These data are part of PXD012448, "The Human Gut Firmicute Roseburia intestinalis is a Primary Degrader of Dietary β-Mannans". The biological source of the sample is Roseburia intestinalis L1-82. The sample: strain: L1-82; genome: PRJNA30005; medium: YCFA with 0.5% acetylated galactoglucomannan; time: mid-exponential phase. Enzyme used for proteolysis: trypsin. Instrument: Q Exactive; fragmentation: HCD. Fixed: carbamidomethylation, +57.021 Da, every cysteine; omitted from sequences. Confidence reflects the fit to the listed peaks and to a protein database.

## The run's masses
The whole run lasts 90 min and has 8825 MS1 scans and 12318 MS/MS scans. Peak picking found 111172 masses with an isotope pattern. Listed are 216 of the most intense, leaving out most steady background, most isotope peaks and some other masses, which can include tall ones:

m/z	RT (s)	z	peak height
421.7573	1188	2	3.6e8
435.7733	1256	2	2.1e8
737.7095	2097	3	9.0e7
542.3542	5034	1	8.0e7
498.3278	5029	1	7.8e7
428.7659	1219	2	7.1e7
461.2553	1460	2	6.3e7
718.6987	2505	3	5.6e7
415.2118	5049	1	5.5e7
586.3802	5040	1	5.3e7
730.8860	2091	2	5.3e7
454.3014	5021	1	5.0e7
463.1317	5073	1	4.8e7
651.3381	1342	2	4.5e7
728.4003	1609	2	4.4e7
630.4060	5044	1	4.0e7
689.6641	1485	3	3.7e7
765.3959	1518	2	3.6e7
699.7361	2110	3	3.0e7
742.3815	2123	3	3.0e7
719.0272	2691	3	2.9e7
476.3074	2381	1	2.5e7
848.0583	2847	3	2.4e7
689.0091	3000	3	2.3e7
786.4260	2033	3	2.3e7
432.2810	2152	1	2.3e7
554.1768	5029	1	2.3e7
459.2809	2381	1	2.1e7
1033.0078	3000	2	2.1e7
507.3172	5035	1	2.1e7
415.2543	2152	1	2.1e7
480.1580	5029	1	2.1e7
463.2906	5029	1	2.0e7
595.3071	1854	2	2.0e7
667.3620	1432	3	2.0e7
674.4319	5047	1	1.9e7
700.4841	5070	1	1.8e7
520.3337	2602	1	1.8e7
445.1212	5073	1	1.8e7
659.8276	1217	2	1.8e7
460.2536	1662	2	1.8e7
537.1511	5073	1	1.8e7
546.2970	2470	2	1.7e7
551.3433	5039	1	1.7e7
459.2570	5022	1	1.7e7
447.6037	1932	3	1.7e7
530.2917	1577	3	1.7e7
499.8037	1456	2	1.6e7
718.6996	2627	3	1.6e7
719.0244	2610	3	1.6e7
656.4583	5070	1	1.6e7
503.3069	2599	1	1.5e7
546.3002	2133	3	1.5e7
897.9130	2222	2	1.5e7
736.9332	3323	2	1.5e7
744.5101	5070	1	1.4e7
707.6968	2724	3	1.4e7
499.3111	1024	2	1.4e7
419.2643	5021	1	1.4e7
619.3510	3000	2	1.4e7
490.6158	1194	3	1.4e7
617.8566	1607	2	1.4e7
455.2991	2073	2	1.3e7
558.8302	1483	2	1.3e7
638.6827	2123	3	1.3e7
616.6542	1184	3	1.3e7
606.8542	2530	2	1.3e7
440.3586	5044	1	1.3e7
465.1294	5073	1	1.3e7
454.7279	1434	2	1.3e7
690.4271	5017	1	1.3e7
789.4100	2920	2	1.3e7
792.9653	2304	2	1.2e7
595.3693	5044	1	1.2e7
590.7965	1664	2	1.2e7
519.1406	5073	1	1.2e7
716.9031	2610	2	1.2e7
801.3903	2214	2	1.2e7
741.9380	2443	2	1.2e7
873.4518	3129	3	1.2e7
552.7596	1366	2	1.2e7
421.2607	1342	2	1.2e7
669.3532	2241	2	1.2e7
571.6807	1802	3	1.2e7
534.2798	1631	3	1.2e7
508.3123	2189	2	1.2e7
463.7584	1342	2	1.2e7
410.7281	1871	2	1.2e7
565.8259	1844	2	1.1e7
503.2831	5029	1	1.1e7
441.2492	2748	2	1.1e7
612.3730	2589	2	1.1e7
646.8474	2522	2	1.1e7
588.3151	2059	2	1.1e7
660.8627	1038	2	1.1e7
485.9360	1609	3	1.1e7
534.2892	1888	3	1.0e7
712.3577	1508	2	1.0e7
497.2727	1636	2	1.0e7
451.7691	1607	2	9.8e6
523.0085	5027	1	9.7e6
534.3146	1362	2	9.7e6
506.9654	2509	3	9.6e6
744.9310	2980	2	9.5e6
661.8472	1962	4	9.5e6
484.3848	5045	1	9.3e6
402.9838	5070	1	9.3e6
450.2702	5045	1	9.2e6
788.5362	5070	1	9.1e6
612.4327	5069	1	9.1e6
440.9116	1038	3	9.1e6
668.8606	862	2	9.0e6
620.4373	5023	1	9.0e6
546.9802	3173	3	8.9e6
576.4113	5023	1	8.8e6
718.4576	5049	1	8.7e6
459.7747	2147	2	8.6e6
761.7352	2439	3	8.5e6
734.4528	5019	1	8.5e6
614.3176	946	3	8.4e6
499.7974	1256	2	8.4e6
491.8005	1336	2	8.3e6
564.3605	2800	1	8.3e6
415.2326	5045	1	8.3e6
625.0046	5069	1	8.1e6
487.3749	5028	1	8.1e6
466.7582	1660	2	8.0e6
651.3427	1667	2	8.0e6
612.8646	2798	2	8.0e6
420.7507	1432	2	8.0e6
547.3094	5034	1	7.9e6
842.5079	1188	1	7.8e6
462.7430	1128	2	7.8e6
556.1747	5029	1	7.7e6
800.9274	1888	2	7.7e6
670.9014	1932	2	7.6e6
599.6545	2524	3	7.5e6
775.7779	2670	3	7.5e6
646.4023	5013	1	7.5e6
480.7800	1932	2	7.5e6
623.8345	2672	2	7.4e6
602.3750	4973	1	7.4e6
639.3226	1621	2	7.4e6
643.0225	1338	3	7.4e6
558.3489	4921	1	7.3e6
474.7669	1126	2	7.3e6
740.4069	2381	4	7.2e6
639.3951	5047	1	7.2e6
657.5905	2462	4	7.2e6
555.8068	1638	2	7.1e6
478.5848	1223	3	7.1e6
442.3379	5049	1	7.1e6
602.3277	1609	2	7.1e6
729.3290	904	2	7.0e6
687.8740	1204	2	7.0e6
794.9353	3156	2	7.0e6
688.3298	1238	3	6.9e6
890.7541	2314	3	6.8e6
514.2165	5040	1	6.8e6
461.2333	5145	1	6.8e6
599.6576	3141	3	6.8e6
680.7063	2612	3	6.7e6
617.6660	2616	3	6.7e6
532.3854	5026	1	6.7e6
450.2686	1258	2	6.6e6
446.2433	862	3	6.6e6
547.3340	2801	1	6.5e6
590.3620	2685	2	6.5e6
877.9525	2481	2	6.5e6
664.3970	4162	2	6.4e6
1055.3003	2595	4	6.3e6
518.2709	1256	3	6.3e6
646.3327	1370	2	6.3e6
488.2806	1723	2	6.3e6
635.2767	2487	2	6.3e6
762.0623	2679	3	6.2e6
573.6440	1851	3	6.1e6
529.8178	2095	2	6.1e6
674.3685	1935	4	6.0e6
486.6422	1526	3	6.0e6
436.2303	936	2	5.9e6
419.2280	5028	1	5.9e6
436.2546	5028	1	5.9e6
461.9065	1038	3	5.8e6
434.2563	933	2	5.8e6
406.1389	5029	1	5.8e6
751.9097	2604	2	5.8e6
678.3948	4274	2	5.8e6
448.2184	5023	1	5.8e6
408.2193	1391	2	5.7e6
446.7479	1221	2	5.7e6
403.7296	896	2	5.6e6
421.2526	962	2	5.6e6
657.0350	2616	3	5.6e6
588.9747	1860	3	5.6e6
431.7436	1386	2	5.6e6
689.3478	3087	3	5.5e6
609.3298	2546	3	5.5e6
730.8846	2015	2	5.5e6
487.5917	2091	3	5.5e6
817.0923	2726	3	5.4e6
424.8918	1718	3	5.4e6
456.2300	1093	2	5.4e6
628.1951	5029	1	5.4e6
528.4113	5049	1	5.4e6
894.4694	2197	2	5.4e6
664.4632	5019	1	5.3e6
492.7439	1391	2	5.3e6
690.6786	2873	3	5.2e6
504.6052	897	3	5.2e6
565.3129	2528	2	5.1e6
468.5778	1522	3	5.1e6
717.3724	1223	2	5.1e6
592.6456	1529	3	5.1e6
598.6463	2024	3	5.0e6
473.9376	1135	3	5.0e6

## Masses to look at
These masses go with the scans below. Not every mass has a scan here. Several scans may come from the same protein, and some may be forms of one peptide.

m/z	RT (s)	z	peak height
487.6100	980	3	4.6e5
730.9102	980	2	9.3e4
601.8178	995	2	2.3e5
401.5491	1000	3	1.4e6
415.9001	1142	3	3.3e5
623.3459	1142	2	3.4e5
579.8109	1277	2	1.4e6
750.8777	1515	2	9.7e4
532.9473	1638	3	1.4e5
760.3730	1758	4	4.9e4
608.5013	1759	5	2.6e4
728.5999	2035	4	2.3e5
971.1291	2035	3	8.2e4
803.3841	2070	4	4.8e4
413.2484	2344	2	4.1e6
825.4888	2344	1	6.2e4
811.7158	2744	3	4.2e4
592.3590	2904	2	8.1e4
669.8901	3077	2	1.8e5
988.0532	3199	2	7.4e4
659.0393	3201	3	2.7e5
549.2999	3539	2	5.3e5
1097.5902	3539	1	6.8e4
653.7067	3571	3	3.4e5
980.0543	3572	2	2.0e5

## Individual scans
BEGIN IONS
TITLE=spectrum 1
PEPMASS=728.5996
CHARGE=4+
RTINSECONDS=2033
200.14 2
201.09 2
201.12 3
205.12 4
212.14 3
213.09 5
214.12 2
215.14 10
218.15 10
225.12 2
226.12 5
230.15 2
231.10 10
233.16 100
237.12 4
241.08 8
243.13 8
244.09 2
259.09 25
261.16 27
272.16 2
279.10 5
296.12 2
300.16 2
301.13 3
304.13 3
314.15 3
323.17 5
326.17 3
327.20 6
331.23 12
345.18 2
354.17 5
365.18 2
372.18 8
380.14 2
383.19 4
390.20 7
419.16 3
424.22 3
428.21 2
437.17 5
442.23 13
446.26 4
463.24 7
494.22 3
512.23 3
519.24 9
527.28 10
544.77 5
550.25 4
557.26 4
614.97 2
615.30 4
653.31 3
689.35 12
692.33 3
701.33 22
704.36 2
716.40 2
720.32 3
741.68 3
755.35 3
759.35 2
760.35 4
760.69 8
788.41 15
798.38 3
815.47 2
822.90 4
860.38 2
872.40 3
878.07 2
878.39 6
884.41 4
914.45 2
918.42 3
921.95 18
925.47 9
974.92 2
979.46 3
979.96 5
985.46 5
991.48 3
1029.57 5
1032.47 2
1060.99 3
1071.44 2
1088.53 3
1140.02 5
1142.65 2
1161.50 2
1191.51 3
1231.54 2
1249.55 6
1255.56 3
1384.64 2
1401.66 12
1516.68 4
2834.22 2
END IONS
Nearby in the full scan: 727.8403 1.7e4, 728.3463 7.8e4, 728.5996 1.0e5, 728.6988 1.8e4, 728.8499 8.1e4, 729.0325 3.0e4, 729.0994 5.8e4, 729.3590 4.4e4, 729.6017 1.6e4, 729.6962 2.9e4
Peptide: FIEEIGTYDPTKDPSEYHVNEDLAK at M+1
Probability: 0.99
Source protein: Small ribosomal subunit protein bS16 (rpsP, C7GEV6)
Fragment ions:
200.14  y2-18
201.12  y2-17
212.14  int(TK-18)
213.09  int(DP)
214.12  int(VN)
215.14  int(IE-28)
218.15  y2
225.12  int(IE-18)
230.15  int(TK)
231.10  int(EE-28)
233.16  a2
241.08  int(EE-18)
243.13  int(IE)
244.09  int(NE)
259.09  int(EE)
261.16  b2
272.16  int(IGT)
279.10  int(YD)
300.16  int(EIG)
301.13  int(YH)
327.20  int(PTK)
331.23  y3
345.18  y6^2+
354.17  int(IEE-18)
372.18  int(IEE)
380.14  int(TYD)
390.20  b3
428.21  int(KDPS)
437.17  int(GTYD)
442.23  int(DPTK)
446.26  y4
463.24  y8^2+
519.24  b4
544.77  y9^2+
614.97  y16^3+
615.30  y16^3+ 13C
653.31  y17^3+
689.35  b6
692.33  y12-18^2+
701.33  y12^2+
755.35  b13^2+
760.35  y20^3+
760.69  y20^3+ 13C
788.41  y7
822.90  y14^2+
921.95  y16^2+
925.47  y8
979.46  y17^2+
979.96  y17^2+ 13C
1060.99  y18^2+
1088.53  y9
1140.02  y20^2+
1384.64  y12-17
1401.66  y12
1516.68  y13

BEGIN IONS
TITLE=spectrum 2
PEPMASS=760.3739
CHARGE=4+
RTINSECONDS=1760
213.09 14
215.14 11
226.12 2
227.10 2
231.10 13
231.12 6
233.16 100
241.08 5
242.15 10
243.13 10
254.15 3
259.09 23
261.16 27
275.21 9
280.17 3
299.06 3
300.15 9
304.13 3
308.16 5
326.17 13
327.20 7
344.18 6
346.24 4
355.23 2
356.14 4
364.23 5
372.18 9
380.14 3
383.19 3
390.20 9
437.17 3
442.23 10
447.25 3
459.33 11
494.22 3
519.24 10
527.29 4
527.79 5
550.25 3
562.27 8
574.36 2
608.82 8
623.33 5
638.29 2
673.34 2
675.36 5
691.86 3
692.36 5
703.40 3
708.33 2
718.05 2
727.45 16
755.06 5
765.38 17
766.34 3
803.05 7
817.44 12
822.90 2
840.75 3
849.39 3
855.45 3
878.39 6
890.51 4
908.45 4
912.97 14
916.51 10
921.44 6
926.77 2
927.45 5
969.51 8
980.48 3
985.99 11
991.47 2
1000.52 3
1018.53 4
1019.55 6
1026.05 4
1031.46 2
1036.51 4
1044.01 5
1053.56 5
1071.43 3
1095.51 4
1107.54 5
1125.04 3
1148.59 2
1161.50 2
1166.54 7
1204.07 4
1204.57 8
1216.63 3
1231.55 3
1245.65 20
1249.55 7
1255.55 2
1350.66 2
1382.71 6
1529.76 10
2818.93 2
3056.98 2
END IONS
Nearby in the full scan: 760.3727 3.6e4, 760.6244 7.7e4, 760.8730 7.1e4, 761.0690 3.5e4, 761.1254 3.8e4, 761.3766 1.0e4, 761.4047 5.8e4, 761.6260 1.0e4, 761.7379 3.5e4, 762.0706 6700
Peptide: FIEEIGTYDPTKDPSEYHVNEDLAKK
Probability: 0.99
Source protein: Small ribosomal subunit protein bS16 (rpsP, C7GEV6)
Fragment ions:
213.09  int(DP)
215.14  int(IE-28)
233.16  a2
241.08  int(EE-18)
243.13  int(IE)
259.09  int(EE)
261.16  b2
275.21  y2
300.15  int(EIG)
327.20  int(PTK)
346.24  y3
372.18  int(IEE)
380.14  int(TYD)
390.20  b3
437.17  int(GTYD)
442.23  int(DPTK)
459.33  y4
519.24  b4
527.29  y9^2+
527.79  y9^2+ 13C
574.36  y5
608.82  y10^2+
673.34  y11^2+
703.40  y6
765.38  y13^2+
803.05  y21^3+
817.44  y7
822.90  y14^2+
840.75  y22^3+
916.51  y8
926.77  y24^3+
985.99  y17^2+
1053.56  y9
1125.04  y19^2+
1204.07  y21^2+
1204.57  y21^2+ 13C
1216.63  y10
1529.76  y13
Likely co-fragmented peptide: ETLLDAQKHPEEYPQLTIR, 3+, precursor 761.07. Ions: b2 231.10, b3 344.18, y6 727.45, y7 890.51, y8 1019.55, y9 1148.59, y10 1245.65, y11 1382.71

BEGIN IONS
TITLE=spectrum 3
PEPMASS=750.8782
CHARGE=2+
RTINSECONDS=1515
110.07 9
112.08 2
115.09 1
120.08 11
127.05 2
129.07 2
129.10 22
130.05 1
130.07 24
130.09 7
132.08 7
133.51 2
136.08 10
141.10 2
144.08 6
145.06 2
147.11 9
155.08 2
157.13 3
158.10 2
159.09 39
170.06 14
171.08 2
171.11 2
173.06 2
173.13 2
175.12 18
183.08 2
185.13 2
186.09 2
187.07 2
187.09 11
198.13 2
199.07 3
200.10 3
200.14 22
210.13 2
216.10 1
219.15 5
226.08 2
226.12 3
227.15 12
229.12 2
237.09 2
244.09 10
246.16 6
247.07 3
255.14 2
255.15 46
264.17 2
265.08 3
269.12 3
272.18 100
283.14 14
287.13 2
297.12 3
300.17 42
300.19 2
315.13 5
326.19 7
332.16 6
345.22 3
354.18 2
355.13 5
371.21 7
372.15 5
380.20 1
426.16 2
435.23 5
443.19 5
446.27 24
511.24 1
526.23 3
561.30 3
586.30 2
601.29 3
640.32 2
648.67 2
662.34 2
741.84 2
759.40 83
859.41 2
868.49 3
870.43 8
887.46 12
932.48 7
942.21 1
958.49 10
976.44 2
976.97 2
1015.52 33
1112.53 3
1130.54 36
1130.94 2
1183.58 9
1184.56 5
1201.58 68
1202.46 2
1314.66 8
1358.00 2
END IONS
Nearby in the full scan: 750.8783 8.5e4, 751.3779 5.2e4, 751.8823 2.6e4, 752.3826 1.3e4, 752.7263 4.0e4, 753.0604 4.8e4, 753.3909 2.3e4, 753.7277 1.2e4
Peptide: WLAN(+0.98)GAQPTDTVAR
Probability: 0.99
Source protein: Small ribosomal subunit protein bS16 (rpsP, C7GEV6)
Fragment ions:
129.07  int(GA)
145.06  int(N(+0.98)G-28)
157.13  int(LA-28)
159.09  Imm-W
171.11  int(VA)
173.06  int(N(+0.98)G)
175.12  y1
185.13  int(LA)
187.07  int(AN(+0.98))
200.10  int(AQ)
226.12  int(QP)
244.09  int(AN(+0.98)G)
246.16  y2
272.18  a2
300.17  b2
315.13  int(AN(+0.98)GA)
345.22  y3
371.21  b3
372.15  int(N(+0.98)GAQ)
380.20  y7^2+
435.23  y8-18^2+
446.27  y4
526.23  b5-17
561.30  y5
601.29  y12^2+
662.34  y6
759.40  y7
870.43  y8-17
887.46  y8
958.49  y9
1015.52  y10
1112.53  y11-18
1130.54  y11
1183.58  y12-18
1184.56  y12-17
1201.58  y12
1314.66  y13

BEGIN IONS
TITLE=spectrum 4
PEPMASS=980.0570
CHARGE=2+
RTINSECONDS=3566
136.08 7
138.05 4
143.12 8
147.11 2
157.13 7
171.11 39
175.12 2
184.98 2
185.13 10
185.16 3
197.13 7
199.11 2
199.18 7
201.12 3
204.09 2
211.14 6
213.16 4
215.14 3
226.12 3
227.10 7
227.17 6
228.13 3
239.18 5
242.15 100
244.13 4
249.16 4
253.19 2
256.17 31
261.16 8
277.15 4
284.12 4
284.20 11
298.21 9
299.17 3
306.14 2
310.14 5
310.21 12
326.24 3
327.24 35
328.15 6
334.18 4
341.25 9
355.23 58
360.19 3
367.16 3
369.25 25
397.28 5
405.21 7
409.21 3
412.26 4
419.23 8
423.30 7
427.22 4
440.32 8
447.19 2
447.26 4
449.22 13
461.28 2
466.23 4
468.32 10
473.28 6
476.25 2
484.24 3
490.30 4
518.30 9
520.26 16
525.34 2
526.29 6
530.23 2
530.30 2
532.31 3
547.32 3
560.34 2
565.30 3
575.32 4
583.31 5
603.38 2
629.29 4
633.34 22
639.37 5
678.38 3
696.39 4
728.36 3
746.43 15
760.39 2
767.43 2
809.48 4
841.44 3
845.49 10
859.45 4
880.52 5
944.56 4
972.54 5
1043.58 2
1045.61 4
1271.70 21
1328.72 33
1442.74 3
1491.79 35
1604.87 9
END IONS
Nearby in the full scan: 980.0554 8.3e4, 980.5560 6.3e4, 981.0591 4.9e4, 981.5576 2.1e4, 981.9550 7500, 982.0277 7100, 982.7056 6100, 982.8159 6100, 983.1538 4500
Peptide: VAALIYGPETVVILAGMNK
Probability: 0.99
Source protein: LUD domain-containing protein (RIL182_01604, C7G828)
Fragment ions:
136.08  Imm-Y
143.12  a2
147.11  y1
157.13  int(AL-28)
171.11  b2
185.13  int(AL)
185.16  int(VI-28)
199.11  int(PE-28)
199.18  int(LI-28)
201.12  int(TV)
213.16  int(VI)
227.10  int(PE)
227.17  int(LI)
242.15  b3
244.13  y2-17
249.16  int(IY-28)
256.17  int(AAL)
261.16  y2
277.15  int(IY)
284.12  int(GPE)
298.21  int(ALI)
310.14  int(PET-18)
326.24  int(VIL)
327.24  a4
328.15  int(PET)
334.18  int(IYG)
355.23  b4
369.25  int(AALI)
397.28  int(VILA)
427.22  int(PETV)
440.32  a5
447.19  int(YGPE)
447.26  int(LIYG)
449.22  y4
461.28  int(ALIY)
468.32  b5
520.26  y5
526.29  int(PETVV)
633.34  y6
639.37  int(PETVVI)
746.43  y7
845.49  y8
944.56  y9
1045.61  y10
1271.70  y12
1328.72  y13
1491.79  y14
1604.87  y15

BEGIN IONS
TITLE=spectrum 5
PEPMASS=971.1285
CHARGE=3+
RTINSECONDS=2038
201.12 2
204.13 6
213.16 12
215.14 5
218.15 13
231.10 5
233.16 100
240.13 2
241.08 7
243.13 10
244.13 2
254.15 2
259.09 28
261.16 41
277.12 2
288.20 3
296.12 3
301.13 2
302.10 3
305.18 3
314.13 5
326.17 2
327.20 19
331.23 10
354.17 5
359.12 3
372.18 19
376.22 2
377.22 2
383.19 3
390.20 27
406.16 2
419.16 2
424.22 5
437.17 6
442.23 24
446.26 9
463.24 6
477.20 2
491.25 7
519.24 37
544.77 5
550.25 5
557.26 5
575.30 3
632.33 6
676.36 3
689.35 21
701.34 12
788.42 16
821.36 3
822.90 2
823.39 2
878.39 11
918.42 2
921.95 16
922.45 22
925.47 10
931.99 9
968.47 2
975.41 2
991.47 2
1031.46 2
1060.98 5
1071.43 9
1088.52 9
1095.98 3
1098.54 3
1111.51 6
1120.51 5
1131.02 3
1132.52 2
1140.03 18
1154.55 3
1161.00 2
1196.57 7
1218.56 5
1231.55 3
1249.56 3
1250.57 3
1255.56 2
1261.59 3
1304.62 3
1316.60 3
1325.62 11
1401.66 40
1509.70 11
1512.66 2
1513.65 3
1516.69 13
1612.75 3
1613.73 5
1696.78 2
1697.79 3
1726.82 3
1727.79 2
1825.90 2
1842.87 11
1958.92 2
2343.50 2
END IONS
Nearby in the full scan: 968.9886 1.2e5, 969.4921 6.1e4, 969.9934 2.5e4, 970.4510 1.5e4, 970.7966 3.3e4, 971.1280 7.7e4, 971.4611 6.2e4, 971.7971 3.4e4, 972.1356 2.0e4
Peptide: FIEEIGTYDPTKDPSEYHVNEDLAK at M+1
Probability: 0.99
Source protein: Small ribosomal subunit protein bS16 (rpsP, C7GEV6)
Fragment ions:
201.12  y2-17
215.14  int(IE-28)
218.15  y2
231.10  int(EE-28)
233.16  a2
241.08  int(EE-18)
243.13  int(IE)
244.13  int(KD)
259.09  int(EE)
261.16  b2
296.12  int(DPT-18)
301.13  int(YH)
314.13  int(DPT)
327.20  int(PTK)
331.23  y3
354.17  int(IEE-18)
359.12  int(NED)
372.18  int(IEE)
390.20  b3
437.17  int(GTYD)
442.23  int(DPTK)
446.26  y4
463.24  y8^2+
477.20  int(TYDP)
491.25  a4
519.24  b4
544.77  y9^2+
575.30  y5
632.33  b5
689.35  b6
701.34  y12^2+
788.42  y7
822.90  y14^2+
921.95  y16^2+
922.45  y16^2+ 13C
925.47  y8
1060.98  y18^2+
1111.51  b19^2+
1131.02  y20-18^2+
1140.03  y20^2+
1196.57  y21^2+
1304.62  y11
1316.60  y23-18^2+
1325.62  y23^2+
1401.66  y12
1509.70  b13
1516.69  y13
1842.87  y16

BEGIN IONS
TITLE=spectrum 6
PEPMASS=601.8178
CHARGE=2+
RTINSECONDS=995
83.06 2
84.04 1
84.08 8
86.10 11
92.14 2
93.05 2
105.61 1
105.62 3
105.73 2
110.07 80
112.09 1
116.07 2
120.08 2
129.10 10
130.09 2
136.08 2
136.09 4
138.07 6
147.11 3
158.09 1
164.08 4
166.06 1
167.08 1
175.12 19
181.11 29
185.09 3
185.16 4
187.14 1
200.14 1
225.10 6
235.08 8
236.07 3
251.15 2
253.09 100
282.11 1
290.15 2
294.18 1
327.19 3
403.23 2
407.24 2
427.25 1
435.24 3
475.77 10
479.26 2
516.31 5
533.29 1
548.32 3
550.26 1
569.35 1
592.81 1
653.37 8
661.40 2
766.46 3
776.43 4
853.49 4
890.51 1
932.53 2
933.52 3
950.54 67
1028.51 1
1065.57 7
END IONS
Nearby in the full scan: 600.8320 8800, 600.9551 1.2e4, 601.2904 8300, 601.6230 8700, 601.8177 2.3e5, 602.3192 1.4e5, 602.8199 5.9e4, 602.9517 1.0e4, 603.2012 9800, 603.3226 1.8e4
Peptide: HDPSIHLIDR
Probability: 0.99
Source protein: LUD domain-containing protein (RIL182_01604, C7G828)
Fragment ions:
86.10  Imm-L/I
110.07  Imm-H
112.09  Imm-R-17
158.09  y1-17
167.08  int(PS-18)
175.12  y1
185.09  int(PS)
225.10  a2
235.08  b2-18
251.15  int(IH)
253.09  b2
290.15  y2
327.19  y5^2+
403.23  y3
427.25  y7^2+
435.24  int(PSIH)
475.77  y8^2+
479.26  int(HLID)
516.31  y4
533.29  y9^2+
548.32  int(PSIHL)
550.26  b5
592.81  prec-18^2+
653.37  y5
661.40  int(PSIHLI)
766.46  y6
853.49  y7
932.53  y8-18
933.52  y8-17
950.54  y8
1028.51  b9
1065.57  y9

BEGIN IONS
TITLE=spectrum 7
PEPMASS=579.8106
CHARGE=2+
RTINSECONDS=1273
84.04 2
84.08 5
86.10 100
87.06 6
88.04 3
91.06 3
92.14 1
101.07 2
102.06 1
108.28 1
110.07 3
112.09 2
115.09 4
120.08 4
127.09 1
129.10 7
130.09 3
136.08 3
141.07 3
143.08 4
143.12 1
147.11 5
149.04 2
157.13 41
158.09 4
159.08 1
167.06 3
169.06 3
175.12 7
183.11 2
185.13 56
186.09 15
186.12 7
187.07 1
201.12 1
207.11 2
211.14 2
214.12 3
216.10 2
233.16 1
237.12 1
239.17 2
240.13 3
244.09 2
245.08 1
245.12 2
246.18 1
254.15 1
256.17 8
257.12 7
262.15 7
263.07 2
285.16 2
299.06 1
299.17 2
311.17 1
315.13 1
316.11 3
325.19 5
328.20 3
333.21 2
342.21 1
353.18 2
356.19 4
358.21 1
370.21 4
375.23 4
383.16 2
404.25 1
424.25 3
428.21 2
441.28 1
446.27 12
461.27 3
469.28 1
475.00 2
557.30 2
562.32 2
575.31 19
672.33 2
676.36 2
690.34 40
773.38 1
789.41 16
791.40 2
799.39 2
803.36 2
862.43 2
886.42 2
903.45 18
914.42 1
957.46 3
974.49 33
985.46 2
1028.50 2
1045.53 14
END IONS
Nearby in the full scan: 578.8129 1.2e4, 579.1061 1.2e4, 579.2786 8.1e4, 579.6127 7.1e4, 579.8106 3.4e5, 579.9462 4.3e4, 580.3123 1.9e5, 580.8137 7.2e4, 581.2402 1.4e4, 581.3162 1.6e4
Peptide: IAANVDEALSR
Probability: 0.99
Source protein: LUD domain-containing protein (RIL182_01604, C7G828)
Fragment ions:
84.04  Imm-E-18
86.10  Imm-L/I
87.06  Imm-N
88.04  Imm-D
102.06  Imm-E
112.09  Imm-R-17
115.09  int(AA-28)
143.08  int(AA)
157.13  a2
158.09  y1-17
175.12  y1
183.11  int(LS-18)
185.13  b2
186.09  int(AN)
186.12  int(NV-28)
201.12  int(LS)
214.12  int(NV)
245.08  int(DE)
245.12  y2-17
256.17  b3
257.12  int(AAN)
262.15  y2
285.16  int(ANV)
316.11  int(DEA)
342.21  a4
353.18  b4-17
356.19  int(AANV)
358.21  y3-17
370.21  b4
375.23  y3
441.28  a5
446.27  y4
469.28  b5
557.30  y5-18
575.31  y5
672.33  y6-18
690.34  y6
789.41  y7
886.42  y8-17
903.45  y8
957.46  y9-17
974.49  y9
1028.50  y10-17
1045.53  y10

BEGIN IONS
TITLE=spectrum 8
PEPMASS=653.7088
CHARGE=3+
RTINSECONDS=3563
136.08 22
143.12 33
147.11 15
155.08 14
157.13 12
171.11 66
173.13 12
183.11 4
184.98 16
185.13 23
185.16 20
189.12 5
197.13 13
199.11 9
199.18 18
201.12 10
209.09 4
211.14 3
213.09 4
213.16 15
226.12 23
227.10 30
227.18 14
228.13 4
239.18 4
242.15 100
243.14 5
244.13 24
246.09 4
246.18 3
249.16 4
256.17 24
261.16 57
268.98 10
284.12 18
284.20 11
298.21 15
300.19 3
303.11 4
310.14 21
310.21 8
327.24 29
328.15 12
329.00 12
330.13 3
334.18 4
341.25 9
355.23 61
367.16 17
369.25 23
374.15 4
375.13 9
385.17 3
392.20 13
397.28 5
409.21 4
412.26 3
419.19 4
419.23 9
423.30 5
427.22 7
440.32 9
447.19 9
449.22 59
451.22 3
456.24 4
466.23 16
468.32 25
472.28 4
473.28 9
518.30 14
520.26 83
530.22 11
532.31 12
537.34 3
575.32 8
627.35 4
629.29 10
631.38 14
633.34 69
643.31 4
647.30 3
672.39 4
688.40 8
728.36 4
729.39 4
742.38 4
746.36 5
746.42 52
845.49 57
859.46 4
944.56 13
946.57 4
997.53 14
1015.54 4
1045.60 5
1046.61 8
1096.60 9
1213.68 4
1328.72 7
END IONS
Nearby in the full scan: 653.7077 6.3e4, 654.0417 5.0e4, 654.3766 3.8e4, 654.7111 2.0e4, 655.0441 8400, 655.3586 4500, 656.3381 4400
The same neutral mass as scan 4, in a different charge state and at about the same time. Recurring here: scan 4's y4, y5, y6, y7, y8, y9, y10 and y13.
Peptide: VAALIYGPETVVILAGMNK
Probability: 0.99
Source protein: LUD domain-containing protein (RIL182_01604, C7G828)
Fragment ions:
136.08  Imm-Y
143.12  a2
147.11  y1
155.08  int(GP)
157.13  int(AL-28)
171.11  b2
173.13  int(TV-28)
183.11  int(TV-18)
185.13  int(AL)
185.16  int(VI-28)
199.11  int(PE-28)
199.18  int(LI-28)
201.12  int(TV)
209.09  int(PE-18)
213.16  int(VI)
227.10  int(PE)
227.18  int(LI)
242.15  b3
243.14  y2-18
244.13  y2-17
246.09  int(MN)
256.17  int(AAL)
261.16  y2
284.12  int(GPE)
298.21  int(ALI)
300.19  int(TVV)
303.11  int(GMN)
310.14  int(PET-18)
327.24  a4
328.15  int(PET)
334.18  int(IYG)
355.23  b4
369.25  int(AALI)
374.15  int(AGMN)
385.17  int(GPET)
392.20  y3
397.28  int(VILA)
427.22  int(PETV)
440.32  a5
447.19  int(YGPE)
449.22  y4
468.32  b5
520.26  y5
627.35  y12-18^2+
631.38  b6
633.34  y6
688.40  b7
729.39  y7-17
746.42  y7
845.49  y8
944.56  y9
997.53  b10-18
1015.54  b10
1045.60  y10
1096.60  b11-18
1213.68  b12
1328.72  y13

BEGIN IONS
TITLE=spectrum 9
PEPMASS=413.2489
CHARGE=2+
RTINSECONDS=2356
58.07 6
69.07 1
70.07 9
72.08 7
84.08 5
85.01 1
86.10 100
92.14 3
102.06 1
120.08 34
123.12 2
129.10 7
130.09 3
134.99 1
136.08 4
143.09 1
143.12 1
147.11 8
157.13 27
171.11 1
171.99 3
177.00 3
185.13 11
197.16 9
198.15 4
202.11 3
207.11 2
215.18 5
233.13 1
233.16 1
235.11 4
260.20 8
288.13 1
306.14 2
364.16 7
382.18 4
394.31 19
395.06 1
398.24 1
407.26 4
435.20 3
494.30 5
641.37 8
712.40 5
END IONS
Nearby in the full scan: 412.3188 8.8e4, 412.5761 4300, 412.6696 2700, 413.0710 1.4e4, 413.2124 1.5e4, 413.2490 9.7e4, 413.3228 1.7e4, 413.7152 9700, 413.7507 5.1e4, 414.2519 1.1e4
Peptide: LAFSFLK
Probability: 0.99
Source protein: LUD domain-containing protein (RIL182_01604, C7G828)
Fragment ions:
84.08  Imm-K-17
86.10  Imm-L/I
120.08  Imm-F
129.10  y1-18
130.09  y1-17
147.11  y1
157.13  a2
185.13  b2
207.11  int(FS-28)
235.11  int(FS)
260.20  y2
288.13  int(AFS-18)
306.14  int(AFS)
364.16  int(FSF-18)
382.18  int(FSF)
407.26  y3
494.30  y4
641.37  y5
712.40  y6

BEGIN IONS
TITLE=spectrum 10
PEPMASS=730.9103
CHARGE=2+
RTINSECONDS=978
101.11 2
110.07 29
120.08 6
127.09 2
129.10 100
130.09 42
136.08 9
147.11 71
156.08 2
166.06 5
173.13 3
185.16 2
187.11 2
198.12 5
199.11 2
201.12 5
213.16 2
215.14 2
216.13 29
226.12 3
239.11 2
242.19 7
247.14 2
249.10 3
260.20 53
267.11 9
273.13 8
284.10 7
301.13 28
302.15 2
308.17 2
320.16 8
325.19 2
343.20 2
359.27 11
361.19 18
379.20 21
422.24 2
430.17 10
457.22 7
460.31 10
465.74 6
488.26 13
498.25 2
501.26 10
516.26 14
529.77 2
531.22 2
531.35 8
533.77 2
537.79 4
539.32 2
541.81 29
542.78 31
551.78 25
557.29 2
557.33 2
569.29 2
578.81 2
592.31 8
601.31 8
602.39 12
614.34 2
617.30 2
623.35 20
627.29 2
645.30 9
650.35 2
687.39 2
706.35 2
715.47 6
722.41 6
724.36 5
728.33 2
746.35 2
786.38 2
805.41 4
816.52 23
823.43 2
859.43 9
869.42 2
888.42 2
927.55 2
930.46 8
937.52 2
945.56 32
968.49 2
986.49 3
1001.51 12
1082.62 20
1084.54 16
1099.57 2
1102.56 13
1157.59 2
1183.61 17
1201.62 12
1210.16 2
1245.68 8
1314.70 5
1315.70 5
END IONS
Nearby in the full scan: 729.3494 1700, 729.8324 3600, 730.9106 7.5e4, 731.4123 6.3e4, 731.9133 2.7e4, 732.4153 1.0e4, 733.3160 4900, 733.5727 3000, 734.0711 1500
Peptide: SKYHETLAATVIK
Probability: 0.99
Source protein: LUD domain-containing protein (RIL182_01604, C7G828)
Fragment ions:
101.11  Imm-K
110.07  Imm-H
129.10  y1-18
130.09  y1-17
136.08  Imm-Y
147.11  y1
173.13  int(TV-28)
185.16  int(VI-28)
198.12  b2-18
199.11  b2-17
201.12  int(TV)
213.16  int(VI)
215.14  int(TL)
216.13  b2
239.11  int(HE-28)
242.19  y2-18
249.10  int(HE-18)
260.20  y2
267.11  int(HE)
273.13  int(YH-28)
301.13  int(YH)
343.20  int(AATV)
359.27  y3
361.19  b3-18
379.20  b3
430.17  int(YHE)
457.22  b8-17^2+
460.31  y4
465.74  b8^2+
488.26  a4
498.25  b4-18
501.26  b9^2+
516.26  b4
531.22  int(YHET)
531.35  y5
541.81  y10^2+
542.78  b10-18^2+
551.78  b10^2+
592.31  b11-18^2+
601.31  b11^2+
602.39  y6
614.34  y11-18^2+
617.30  a5
623.35  y11^2+
627.29  b5-18
645.30  b5
687.39  y12^2+
715.47  y7
728.33  b6-18
746.35  b6
816.52  y8
859.43  b7
927.55  y9-18
930.46  b8
945.56  y9
1001.51  b9
1082.62  y10
1084.54  b10-18
1102.56  b10
1183.61  b11-18
1201.62  b11
1245.68  y11
1314.70  b12
1315.70  b12 13C

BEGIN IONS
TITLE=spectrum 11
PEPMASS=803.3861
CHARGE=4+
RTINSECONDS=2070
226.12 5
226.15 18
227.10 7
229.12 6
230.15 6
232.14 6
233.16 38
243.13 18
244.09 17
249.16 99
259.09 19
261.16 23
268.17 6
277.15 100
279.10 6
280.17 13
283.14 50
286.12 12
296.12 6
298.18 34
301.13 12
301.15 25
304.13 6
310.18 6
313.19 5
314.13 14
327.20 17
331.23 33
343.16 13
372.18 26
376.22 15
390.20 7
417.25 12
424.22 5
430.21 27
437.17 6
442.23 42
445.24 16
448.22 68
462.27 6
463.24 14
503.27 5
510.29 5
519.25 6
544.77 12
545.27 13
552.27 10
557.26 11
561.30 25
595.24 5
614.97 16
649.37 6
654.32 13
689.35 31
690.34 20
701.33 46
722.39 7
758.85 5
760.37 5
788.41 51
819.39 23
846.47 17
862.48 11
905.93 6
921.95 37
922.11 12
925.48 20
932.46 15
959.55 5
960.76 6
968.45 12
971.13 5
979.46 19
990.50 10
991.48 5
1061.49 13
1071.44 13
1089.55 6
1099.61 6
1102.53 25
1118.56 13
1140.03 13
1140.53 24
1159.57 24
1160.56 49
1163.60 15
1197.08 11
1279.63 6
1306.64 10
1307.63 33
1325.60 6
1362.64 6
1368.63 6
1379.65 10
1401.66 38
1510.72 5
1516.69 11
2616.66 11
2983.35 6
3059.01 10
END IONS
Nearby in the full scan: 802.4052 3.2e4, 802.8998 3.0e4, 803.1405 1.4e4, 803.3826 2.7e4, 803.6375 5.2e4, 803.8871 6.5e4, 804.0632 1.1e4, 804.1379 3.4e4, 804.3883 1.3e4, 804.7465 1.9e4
Peptide: DGKFIEEIGTYDPTKDPSEYHVNEDLAK
Probability: 0.99
Source protein: Small ribosomal subunit protein bS16 (rpsP, C7GEV6)
Fragment ions:
283.14  b3-18
296.12  int(DPT-18)
301.15  b3
314.13  int(DPT)
327.20  int(PTK)
331.23  y3
343.16  int(VNE)
372.18  int(IEE)
390.20  int(FIE)
430.21  b4-18
437.17  int(GTYD)
442.23  int(DPTK)
448.22  b4
463.24  y8^2+
519.25  int(FIEE)
544.77  y9^2+
545.27  y9^2+ 13C
561.30  b5
614.97  y16^3+
689.35  y6
690.34  b6
701.33  y12^2+
758.85  y13^2+
760.37  y26^4+
788.41  y7
819.39  b7
921.95  y16^2+
925.48  y8
932.46  b8
960.76  b25^3+
979.46  y17^2+
1140.03  y20^2+
1140.53  y20^2+ 13C
1325.60  y23^2+
1368.63  b12
1401.66  y12
1510.72  y26-18^2+
1516.69  y13

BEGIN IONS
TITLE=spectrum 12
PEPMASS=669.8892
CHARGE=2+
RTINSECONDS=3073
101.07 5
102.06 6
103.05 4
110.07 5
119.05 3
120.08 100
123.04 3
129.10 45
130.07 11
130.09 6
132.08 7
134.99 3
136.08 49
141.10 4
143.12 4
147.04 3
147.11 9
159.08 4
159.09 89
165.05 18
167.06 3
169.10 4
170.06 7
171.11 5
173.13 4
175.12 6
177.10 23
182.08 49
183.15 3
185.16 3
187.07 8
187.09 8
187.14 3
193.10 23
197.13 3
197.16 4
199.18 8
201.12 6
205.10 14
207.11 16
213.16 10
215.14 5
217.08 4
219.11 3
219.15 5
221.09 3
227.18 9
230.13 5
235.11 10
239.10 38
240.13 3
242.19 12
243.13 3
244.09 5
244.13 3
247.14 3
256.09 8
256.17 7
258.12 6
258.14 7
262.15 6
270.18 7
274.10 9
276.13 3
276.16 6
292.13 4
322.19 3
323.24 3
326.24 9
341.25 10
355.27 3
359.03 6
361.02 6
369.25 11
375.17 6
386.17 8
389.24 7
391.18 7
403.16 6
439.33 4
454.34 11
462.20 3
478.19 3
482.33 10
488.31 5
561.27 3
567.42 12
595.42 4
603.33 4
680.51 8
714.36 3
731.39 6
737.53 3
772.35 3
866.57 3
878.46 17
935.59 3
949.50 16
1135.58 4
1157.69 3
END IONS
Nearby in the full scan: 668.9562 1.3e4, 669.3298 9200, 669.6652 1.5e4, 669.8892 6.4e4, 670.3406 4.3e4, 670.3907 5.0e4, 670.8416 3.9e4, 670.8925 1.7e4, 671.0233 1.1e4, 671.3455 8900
Peptide: IKVLLIGESFGY
Probability: 0.99
Source protein: LUD domain-containing protein (RIL182_01604, C7G828)
Fragment ions:
102.06  Imm-E
120.08  Imm-F
136.08  Imm-Y
182.08  y1
221.09  y2-18
239.10  y2
242.19  b2
256.09  int(GES-18)
274.10  int(GES)
292.13  int(SFG)
323.24  b3-18
326.24  int(VLL)
341.25  b3
386.17  y3
439.33  int(VLLI)
454.34  b4
567.42  b5
680.51  b6
737.53  b7
772.35  y7
866.57  b8
935.59  b9-18
1157.69  b11

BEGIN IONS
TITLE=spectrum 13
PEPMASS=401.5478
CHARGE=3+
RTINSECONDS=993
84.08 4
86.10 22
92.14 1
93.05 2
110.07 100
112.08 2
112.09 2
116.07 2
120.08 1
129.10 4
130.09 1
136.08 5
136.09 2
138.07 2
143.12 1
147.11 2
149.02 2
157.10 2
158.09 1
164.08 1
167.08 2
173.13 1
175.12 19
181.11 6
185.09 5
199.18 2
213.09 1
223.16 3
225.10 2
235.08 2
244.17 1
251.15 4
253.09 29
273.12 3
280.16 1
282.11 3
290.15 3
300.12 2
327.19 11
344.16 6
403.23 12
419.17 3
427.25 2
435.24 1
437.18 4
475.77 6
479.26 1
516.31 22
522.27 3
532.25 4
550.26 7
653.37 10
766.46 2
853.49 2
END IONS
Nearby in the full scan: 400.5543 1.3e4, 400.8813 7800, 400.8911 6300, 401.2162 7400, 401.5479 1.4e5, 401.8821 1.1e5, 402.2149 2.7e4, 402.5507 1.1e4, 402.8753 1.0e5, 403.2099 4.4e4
The same neutral mass as scan 6, at another charge and at about the same time. Recurring here: scan 6's y3, y4, y5, y5^2+, y6, y7, y7^2+ and y8^2+.
Peptide: HDPSIHLIDR
Probability: 0.99
Source protein: LUD domain-containing protein (RIL182_01604, C7G828)
Fragment ions:
86.10  Imm-L/I
110.07  Imm-H
112.09  Imm-R-17
157.10  int(PS-28)
158.09  y1-17
167.08  int(PS-18)
175.12  y1
185.09  int(PS)
213.09  int(DP)
223.16  int(IH-28)
225.10  a2
235.08  b2-18
251.15  int(IH)
253.09  b2
273.12  y2-17
282.11  int(DPS-18)
290.15  y2
300.12  int(DPS)
327.19  y5^2+
344.16  b6^2+
403.23  y3
419.17  b4-18
427.25  y7^2+
435.24  int(PSIH)
437.18  b4
475.77  y8^2+
479.26  int(HLID)
516.31  y4
522.27  a5
532.25  b5-18
550.26  b5
653.37  y5
766.46  y6
853.49  y7

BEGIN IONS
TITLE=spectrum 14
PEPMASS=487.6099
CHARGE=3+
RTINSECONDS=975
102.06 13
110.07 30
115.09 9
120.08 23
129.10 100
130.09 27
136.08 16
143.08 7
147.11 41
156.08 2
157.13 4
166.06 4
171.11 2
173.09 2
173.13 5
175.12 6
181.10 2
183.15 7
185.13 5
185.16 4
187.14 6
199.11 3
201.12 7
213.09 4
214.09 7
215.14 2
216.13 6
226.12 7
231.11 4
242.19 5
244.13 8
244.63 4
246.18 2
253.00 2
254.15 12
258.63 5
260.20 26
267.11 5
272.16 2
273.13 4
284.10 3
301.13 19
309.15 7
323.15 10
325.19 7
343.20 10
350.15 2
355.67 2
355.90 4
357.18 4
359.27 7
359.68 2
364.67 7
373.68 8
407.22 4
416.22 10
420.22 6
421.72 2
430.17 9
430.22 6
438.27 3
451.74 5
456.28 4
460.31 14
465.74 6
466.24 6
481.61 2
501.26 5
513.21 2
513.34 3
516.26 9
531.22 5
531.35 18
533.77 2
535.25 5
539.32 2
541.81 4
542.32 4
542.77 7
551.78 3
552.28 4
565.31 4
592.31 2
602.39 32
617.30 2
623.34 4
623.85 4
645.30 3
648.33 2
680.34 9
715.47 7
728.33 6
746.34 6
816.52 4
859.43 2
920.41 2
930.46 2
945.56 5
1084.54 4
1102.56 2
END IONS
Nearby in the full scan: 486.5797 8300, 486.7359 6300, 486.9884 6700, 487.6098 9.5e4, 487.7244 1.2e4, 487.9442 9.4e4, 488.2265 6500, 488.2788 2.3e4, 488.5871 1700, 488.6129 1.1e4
Same neutral mass as scan 10, at another charge and at about the same time. Shared peaks include that scan's y4, y5, y6, y7, y8, y9, y10^2+ and y11^2+.
Peptide: SKYHETLAATVIK
Probability: 0.99
Source protein: LUD domain-containing protein (RIL182_01604, C7G828)
Fragment ions:
102.06  Imm-E
110.07  Imm-H
115.09  int(AA-28)
129.10  y1-18
130.09  y1-17
136.08  Imm-Y
143.08  int(AA)
147.11  y1
157.13  int(LA-28)
173.09  int(AT)
173.13  int(TV-28)
181.10  b3-18^2+
185.13  int(LA)
187.14  int(TL-28)
199.11  b2-17
201.12  int(TV)
215.14  int(TL)
216.13  b2
226.12  int(AAT-18)
242.19  y2-18
244.13  int(AAT)
254.15  int(ATV-18)
258.63  b4^2+
260.20  y2
267.11  int(HE)
272.16  int(ATV)
273.13  int(YH-28)
301.13  int(YH)
323.15  b5^2+
343.20  int(AATV)
359.27  y3
364.67  b6-18^2+
373.68  b6^2+
430.17  int(YHE)
430.22  b7^2+
460.31  y4
465.74  b8^2+
466.24  b8^2+ 13C
481.61  prec-18^3+
501.26  b9^2+
513.34  y5-18
516.26  b4
531.22  int(YHET)
531.35  y5
541.81  y10^2+
542.32  y10^2+ 13C
542.77  b10-18^2+
551.78  b10^2+
552.28  b10^2+ 13C
592.31  b11-18^2+
602.39  y6
617.30  a5
623.34  y11^2+
623.85  y11^2+ 13C
645.30  b5
715.47  y7
728.33  b6-18
746.34  b6
816.52  y8
859.43  b7
930.46  b8
945.56  y9
1084.54  b10-18
1102.56  b10

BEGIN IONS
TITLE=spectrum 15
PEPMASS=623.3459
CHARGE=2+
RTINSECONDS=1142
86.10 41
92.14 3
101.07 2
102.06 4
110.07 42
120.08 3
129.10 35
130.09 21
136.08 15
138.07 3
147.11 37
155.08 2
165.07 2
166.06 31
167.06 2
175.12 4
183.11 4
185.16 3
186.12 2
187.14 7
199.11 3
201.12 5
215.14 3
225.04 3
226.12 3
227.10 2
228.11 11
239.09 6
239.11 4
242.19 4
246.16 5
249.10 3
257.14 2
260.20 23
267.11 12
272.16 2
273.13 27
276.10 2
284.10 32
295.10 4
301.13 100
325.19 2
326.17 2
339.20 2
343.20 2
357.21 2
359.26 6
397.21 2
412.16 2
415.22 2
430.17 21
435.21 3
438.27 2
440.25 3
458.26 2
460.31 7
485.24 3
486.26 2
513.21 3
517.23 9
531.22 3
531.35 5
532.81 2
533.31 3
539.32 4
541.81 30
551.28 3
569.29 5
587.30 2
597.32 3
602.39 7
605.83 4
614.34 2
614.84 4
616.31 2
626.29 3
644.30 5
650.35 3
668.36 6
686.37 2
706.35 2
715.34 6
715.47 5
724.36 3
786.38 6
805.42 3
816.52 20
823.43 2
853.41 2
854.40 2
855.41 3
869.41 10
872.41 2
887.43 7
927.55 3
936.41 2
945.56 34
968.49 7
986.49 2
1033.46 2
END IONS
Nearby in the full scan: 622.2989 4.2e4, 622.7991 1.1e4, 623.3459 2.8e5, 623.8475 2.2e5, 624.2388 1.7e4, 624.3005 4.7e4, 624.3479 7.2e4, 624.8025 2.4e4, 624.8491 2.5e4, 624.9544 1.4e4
Compared with scan 10, this peptide measures about 215.13 Da lighter. Recurring here: that scan's y3, y4, y5, y6, y7, y8, y9 and y10^2+. Moved by the same mass: scan 10's b4 to 301.13 (b2 here), b5 to 430.17 (b3 here), b6 to 531.22 (b4 here), b7 to 644.30 (b5 here), b8 to 715.34 (b6 here).
Peptide: YHETLAATVIK
Probability: 0.99
Source protein: LUD domain-containing protein (RIL182_01604, C7G828)
Fragment ions:
86.10  Imm-L/I
102.06  Imm-E
110.07  Imm-H
129.10  y1-18
130.09  y1-17
136.08  Imm-Y
147.11  y1
183.11  int(TV-18)
187.14  int(TL-28)
201.12  int(TV)
215.14  int(TL)
239.11  int(HE-28)
242.19  y2-18
249.10  int(HE-18)
260.20  y2
267.11  int(HE)
272.16  int(ATV)
273.13  a2
301.13  b2
343.20  int(AATV)
357.21  int(TLAA)
359.26  y3
412.16  b3-18
415.22  int(ETLA)
430.17  b3
435.21  b8-18^2+
460.31  y4
513.21  b4-18
531.22  b4
531.35  y5
532.81  y10-18^2+
541.81  y10^2+
602.39  y6
614.34  prec-18^2+
614.84  prec-17^2+
616.31  a5
626.29  b5-18
644.30  b5
715.34  b6
715.47  y7
786.38  b7
816.52  y8
869.41  b8-18
887.43  b8
927.55  y9-18
945.56  y9
968.49  b9-18
986.49  b9

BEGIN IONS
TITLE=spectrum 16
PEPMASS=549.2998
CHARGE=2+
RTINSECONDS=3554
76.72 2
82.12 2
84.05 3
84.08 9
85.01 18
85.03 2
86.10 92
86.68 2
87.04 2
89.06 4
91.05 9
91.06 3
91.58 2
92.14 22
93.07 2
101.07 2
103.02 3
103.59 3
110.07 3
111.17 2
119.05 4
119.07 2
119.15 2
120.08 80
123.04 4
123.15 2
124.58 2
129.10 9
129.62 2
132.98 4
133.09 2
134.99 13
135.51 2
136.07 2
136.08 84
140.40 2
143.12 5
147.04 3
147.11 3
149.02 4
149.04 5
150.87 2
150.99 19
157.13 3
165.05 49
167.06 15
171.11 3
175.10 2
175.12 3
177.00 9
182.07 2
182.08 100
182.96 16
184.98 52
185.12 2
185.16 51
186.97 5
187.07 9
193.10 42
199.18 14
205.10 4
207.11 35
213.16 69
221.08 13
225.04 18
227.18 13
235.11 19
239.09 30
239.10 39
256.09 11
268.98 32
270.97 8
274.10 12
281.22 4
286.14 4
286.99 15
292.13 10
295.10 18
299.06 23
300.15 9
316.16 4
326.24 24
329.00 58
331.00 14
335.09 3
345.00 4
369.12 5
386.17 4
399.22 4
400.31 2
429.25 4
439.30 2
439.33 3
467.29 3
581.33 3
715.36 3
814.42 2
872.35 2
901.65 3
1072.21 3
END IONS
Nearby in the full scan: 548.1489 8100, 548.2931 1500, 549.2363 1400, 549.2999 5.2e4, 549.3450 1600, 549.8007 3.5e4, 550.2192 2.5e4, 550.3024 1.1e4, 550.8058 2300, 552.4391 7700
Against scan 12, this peptide measures about 241.18 Da lighter. The peaks in common include scan 12's y1, y2 and y3. Shifted by that mass: that scan's b4 to 213.16 (b2 here), b5 to 326.24 (b3 here), b6 to 439.33 (b4 here).
Peptide: VLLIGESFGY
Probability: 0.98
Source protein: LUD domain-containing protein (RIL182_01604, C7G828)
Fragment ions:
84.05  Imm-E-18
86.10  Imm-L/I
120.08  Imm-F
136.08  Imm-Y
143.12  int(IG-28)
171.11  int(IG)
182.08  y1
185.16  a2
187.07  int(GE)
199.18  int(LL-28)
205.10  int(FG)
207.11  int(SF-28)
213.16  b2
227.18  int(LL)
235.11  int(SF)
239.10  y2
256.09  int(GES-18)
274.10  int(GES)
292.13  int(SFG)
300.15  int(IGE)
326.24  b3
386.17  y3
439.33  b4

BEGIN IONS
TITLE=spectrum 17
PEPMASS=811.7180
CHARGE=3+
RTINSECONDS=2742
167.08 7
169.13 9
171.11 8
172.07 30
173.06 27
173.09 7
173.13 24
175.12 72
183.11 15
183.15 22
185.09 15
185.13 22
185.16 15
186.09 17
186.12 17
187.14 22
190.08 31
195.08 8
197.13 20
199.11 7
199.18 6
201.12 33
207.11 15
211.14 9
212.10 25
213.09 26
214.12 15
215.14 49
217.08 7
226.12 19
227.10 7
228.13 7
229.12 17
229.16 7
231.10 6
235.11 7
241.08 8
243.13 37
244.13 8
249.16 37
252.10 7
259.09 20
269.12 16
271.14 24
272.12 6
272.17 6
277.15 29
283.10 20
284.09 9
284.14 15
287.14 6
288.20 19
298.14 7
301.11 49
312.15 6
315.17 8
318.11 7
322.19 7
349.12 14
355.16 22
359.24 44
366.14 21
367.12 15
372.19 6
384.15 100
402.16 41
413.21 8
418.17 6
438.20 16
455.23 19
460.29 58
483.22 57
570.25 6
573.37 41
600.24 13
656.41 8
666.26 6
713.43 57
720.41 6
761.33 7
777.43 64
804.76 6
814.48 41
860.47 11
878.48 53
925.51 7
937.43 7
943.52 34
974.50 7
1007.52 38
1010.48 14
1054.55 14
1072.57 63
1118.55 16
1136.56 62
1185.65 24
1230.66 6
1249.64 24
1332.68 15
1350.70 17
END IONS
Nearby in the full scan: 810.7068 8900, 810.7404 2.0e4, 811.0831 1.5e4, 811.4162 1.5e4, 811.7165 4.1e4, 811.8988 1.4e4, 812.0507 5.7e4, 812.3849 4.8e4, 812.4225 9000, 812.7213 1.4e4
Peptide: DGQTVSFGGSM(+15.99)TLEETGM(+15.99)LTALR
Probability: 0.99
Source protein: LUD domain-containing protein (RIL182_01604, C7G828)
Fragment ions:
173.06  b2
173.09  int(TA)
173.13  int(TV-28)
175.12  y1
183.11  int(TV-18)
185.13  int(AL)
186.09  int(GQ)
187.14  int(TL-28)
197.13  int(TL-18)
201.12  int(TV)
207.11  int(SF-28)
213.09  int(ET-18)
215.14  int(TL)
231.10  int(ET)
235.11  int(SF)
241.08  int(EE-18)
243.13  int(LE)
259.09  int(EE)
269.12  int(GQT-18)
283.10  b3-18
284.09  b3-17
287.14  int(GQT)
288.20  y2
301.11  b3
349.12  int(GGSM(+15.99))
359.24  y3
384.15  b4-18
402.16  b4
460.29  y4
483.22  b5-18
570.25  b6-18
573.37  y5
656.41  y6-64
713.43  y7-64
720.41  y6
777.43  y7
814.48  y8-64
860.47  y8-18
878.48  y8
943.52  y9-64
1007.52  y9
1072.57  y10-64
1118.55  y10-18
1136.56  y10
1185.65  y11-64
1249.64  y11
1332.68  y12-18
1350.70  y12

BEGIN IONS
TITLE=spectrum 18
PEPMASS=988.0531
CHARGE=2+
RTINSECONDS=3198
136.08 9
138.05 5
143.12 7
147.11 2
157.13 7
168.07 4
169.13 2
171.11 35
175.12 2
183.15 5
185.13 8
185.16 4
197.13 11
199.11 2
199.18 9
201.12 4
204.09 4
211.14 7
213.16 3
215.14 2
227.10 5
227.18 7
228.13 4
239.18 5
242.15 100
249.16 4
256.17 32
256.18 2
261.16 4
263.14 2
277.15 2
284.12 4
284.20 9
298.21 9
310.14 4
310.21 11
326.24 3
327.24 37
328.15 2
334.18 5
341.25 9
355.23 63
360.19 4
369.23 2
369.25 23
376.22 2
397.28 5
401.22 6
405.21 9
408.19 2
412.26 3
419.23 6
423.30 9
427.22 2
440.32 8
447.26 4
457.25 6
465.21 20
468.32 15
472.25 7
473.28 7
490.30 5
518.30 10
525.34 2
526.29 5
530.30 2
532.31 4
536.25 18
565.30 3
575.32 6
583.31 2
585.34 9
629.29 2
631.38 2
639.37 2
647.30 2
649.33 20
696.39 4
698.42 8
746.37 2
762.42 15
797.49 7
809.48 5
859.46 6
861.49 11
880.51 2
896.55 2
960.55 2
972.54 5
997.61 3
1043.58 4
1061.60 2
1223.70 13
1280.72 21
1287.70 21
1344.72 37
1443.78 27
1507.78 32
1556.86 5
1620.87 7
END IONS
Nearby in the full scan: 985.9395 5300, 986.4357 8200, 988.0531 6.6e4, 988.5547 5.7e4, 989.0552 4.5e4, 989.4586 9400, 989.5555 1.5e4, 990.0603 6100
Against scan 8, the neutral mass is about 15.99 Da heavier. Recurring here: scan 8's b2, b3, b4, b5, b6, y1 and y2. Moved by the same mass: scan 8's y3 to 408.19, y4 to 465.21, y5 to 536.25, y6 to 649.33, y7 to 762.42.
Peptide: VAALIYGPETVVILAGM(+15.99)NK
Probability: 0.99
Source protein: LUD domain-containing protein (RIL182_01604, C7G828)
Fragment ions:
136.08  Imm-Y
143.12  a2
147.11  y1
157.13  int(AL-28)
171.11  b2
185.13  int(AL)
185.16  int(VI-28)
199.11  int(PE-28)
199.18  int(LI-28)
201.12  int(TV)
213.16  int(VI)
227.10  int(PE)
227.18  int(LI)
242.15  b3
249.16  int(IY-28)
256.17  int(AAL)
261.16  y2
277.15  int(IY)
284.12  int(GPE)
298.21  int(ALI)
310.14  int(PET-18)
326.24  int(VIL)
327.24  a4
328.15  int(PET)
334.18  int(IYG)
355.23  b4
369.25  int(AALI)
397.28  int(VILA)
401.22  y4-64
408.19  y3
427.22  int(PETV)
440.32  a5
447.26  int(LIYG)
465.21  y4
468.32  b5
472.25  y5-64
526.29  int(PETVV)
536.25  y5
585.34  y6-64
631.38  b6
639.37  int(PETVVI)
649.33  y6
698.42  y7-64
762.42  y7
797.49  y8-64
861.49  y8
896.55  y9-64
960.55  y9
997.61  y10-64
1061.60  y10
1223.70  y12-64
1280.72  y13-64
1287.70  y12
1344.72  y13
1443.78  y14-64
1507.78  y14
1556.86  y15-64
1620.87  y15

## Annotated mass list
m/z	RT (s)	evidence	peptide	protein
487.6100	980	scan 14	SKYHETLAATVIK	LUD domain-containing protein (C7G828)
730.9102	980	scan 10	SKYHETLAATVIK	LUD domain-containing protein (C7G828)
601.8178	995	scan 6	HDPSIHLIDR	LUD domain-containing protein (C7G828)
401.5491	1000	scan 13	HDPSIHLIDR	LUD domain-containing protein (C7G828)
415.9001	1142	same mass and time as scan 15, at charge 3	YHETLAATVIK	LUD domain-containing protein (C7G828)
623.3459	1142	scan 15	YHETLAATVIK	LUD domain-containing protein (C7G828)
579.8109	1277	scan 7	IAANVDEALSR	LUD domain-containing protein (C7G828)
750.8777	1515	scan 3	WLAN(+0.98)GAQPTDTVAR	rpsP
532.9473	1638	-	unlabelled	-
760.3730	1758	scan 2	FIEEIGTYDPTKDPSEYHVNEDLAKK	rpsP
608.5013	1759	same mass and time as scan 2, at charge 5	FIEEIGTYDPTKDPSEYHVNEDLAKK	rpsP
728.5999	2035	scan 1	FIEEIGTYDPTKDPSEYHVNEDLAK at M+1	rpsP
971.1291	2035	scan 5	FIEEIGTYDPTKDPSEYHVNEDLAK at M+1	rpsP
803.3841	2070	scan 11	DGKFIEEIGTYDPTKDPSEYHVNEDLAK	rpsP
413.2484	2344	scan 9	LAFSFLK	LUD domain-containing protein (C7G828)
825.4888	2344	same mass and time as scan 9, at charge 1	LAFSFLK	LUD domain-containing protein (C7G828)
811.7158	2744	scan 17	DGQTVSFGGSM(+15.99)TLEETGM(+15.99)LTALR	LUD domain-containing protein (C7G828)
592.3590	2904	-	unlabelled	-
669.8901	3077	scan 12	IKVLLIGESFGY	LUD domain-containing protein (C7G828)
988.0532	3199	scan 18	VAALIYGPETVVILAGM(+15.99)NK	LUD domain-containing protein (C7G828)
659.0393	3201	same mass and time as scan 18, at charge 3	VAALIYGPETVVILAGM(+15.99)NK	LUD domain-containing protein (C7G828)
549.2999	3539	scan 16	VLLIGESFGY	LUD domain-containing protein (C7G828)
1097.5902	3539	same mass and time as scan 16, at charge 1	VLLIGESFGY	LUD domain-containing protein (C7G828)
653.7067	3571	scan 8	VAALIYGPETVVILAGMNK	LUD domain-containing protein (C7G828)
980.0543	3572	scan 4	VAALIYGPETVVILAGMNK	LUD domain-containing protein (C7G828)

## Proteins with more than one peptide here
- Scans 1, 2, 3, 5 and 11: 4 peptides of Small ribosomal subunit protein bS16 (rpsP, C7GEV6). These scans cover residues 30-72 of its 81 residues.
- Scans 4, 6, 7, 8, 9, 10, 12, 13, 14, 15, 16, 17 and 18: 9 peptides of LUD domain-containing protein (RIL182_01604, C7G828). These scans cover residues 6-18, 39-78, 123-152 and 202-213 of its 213 residues.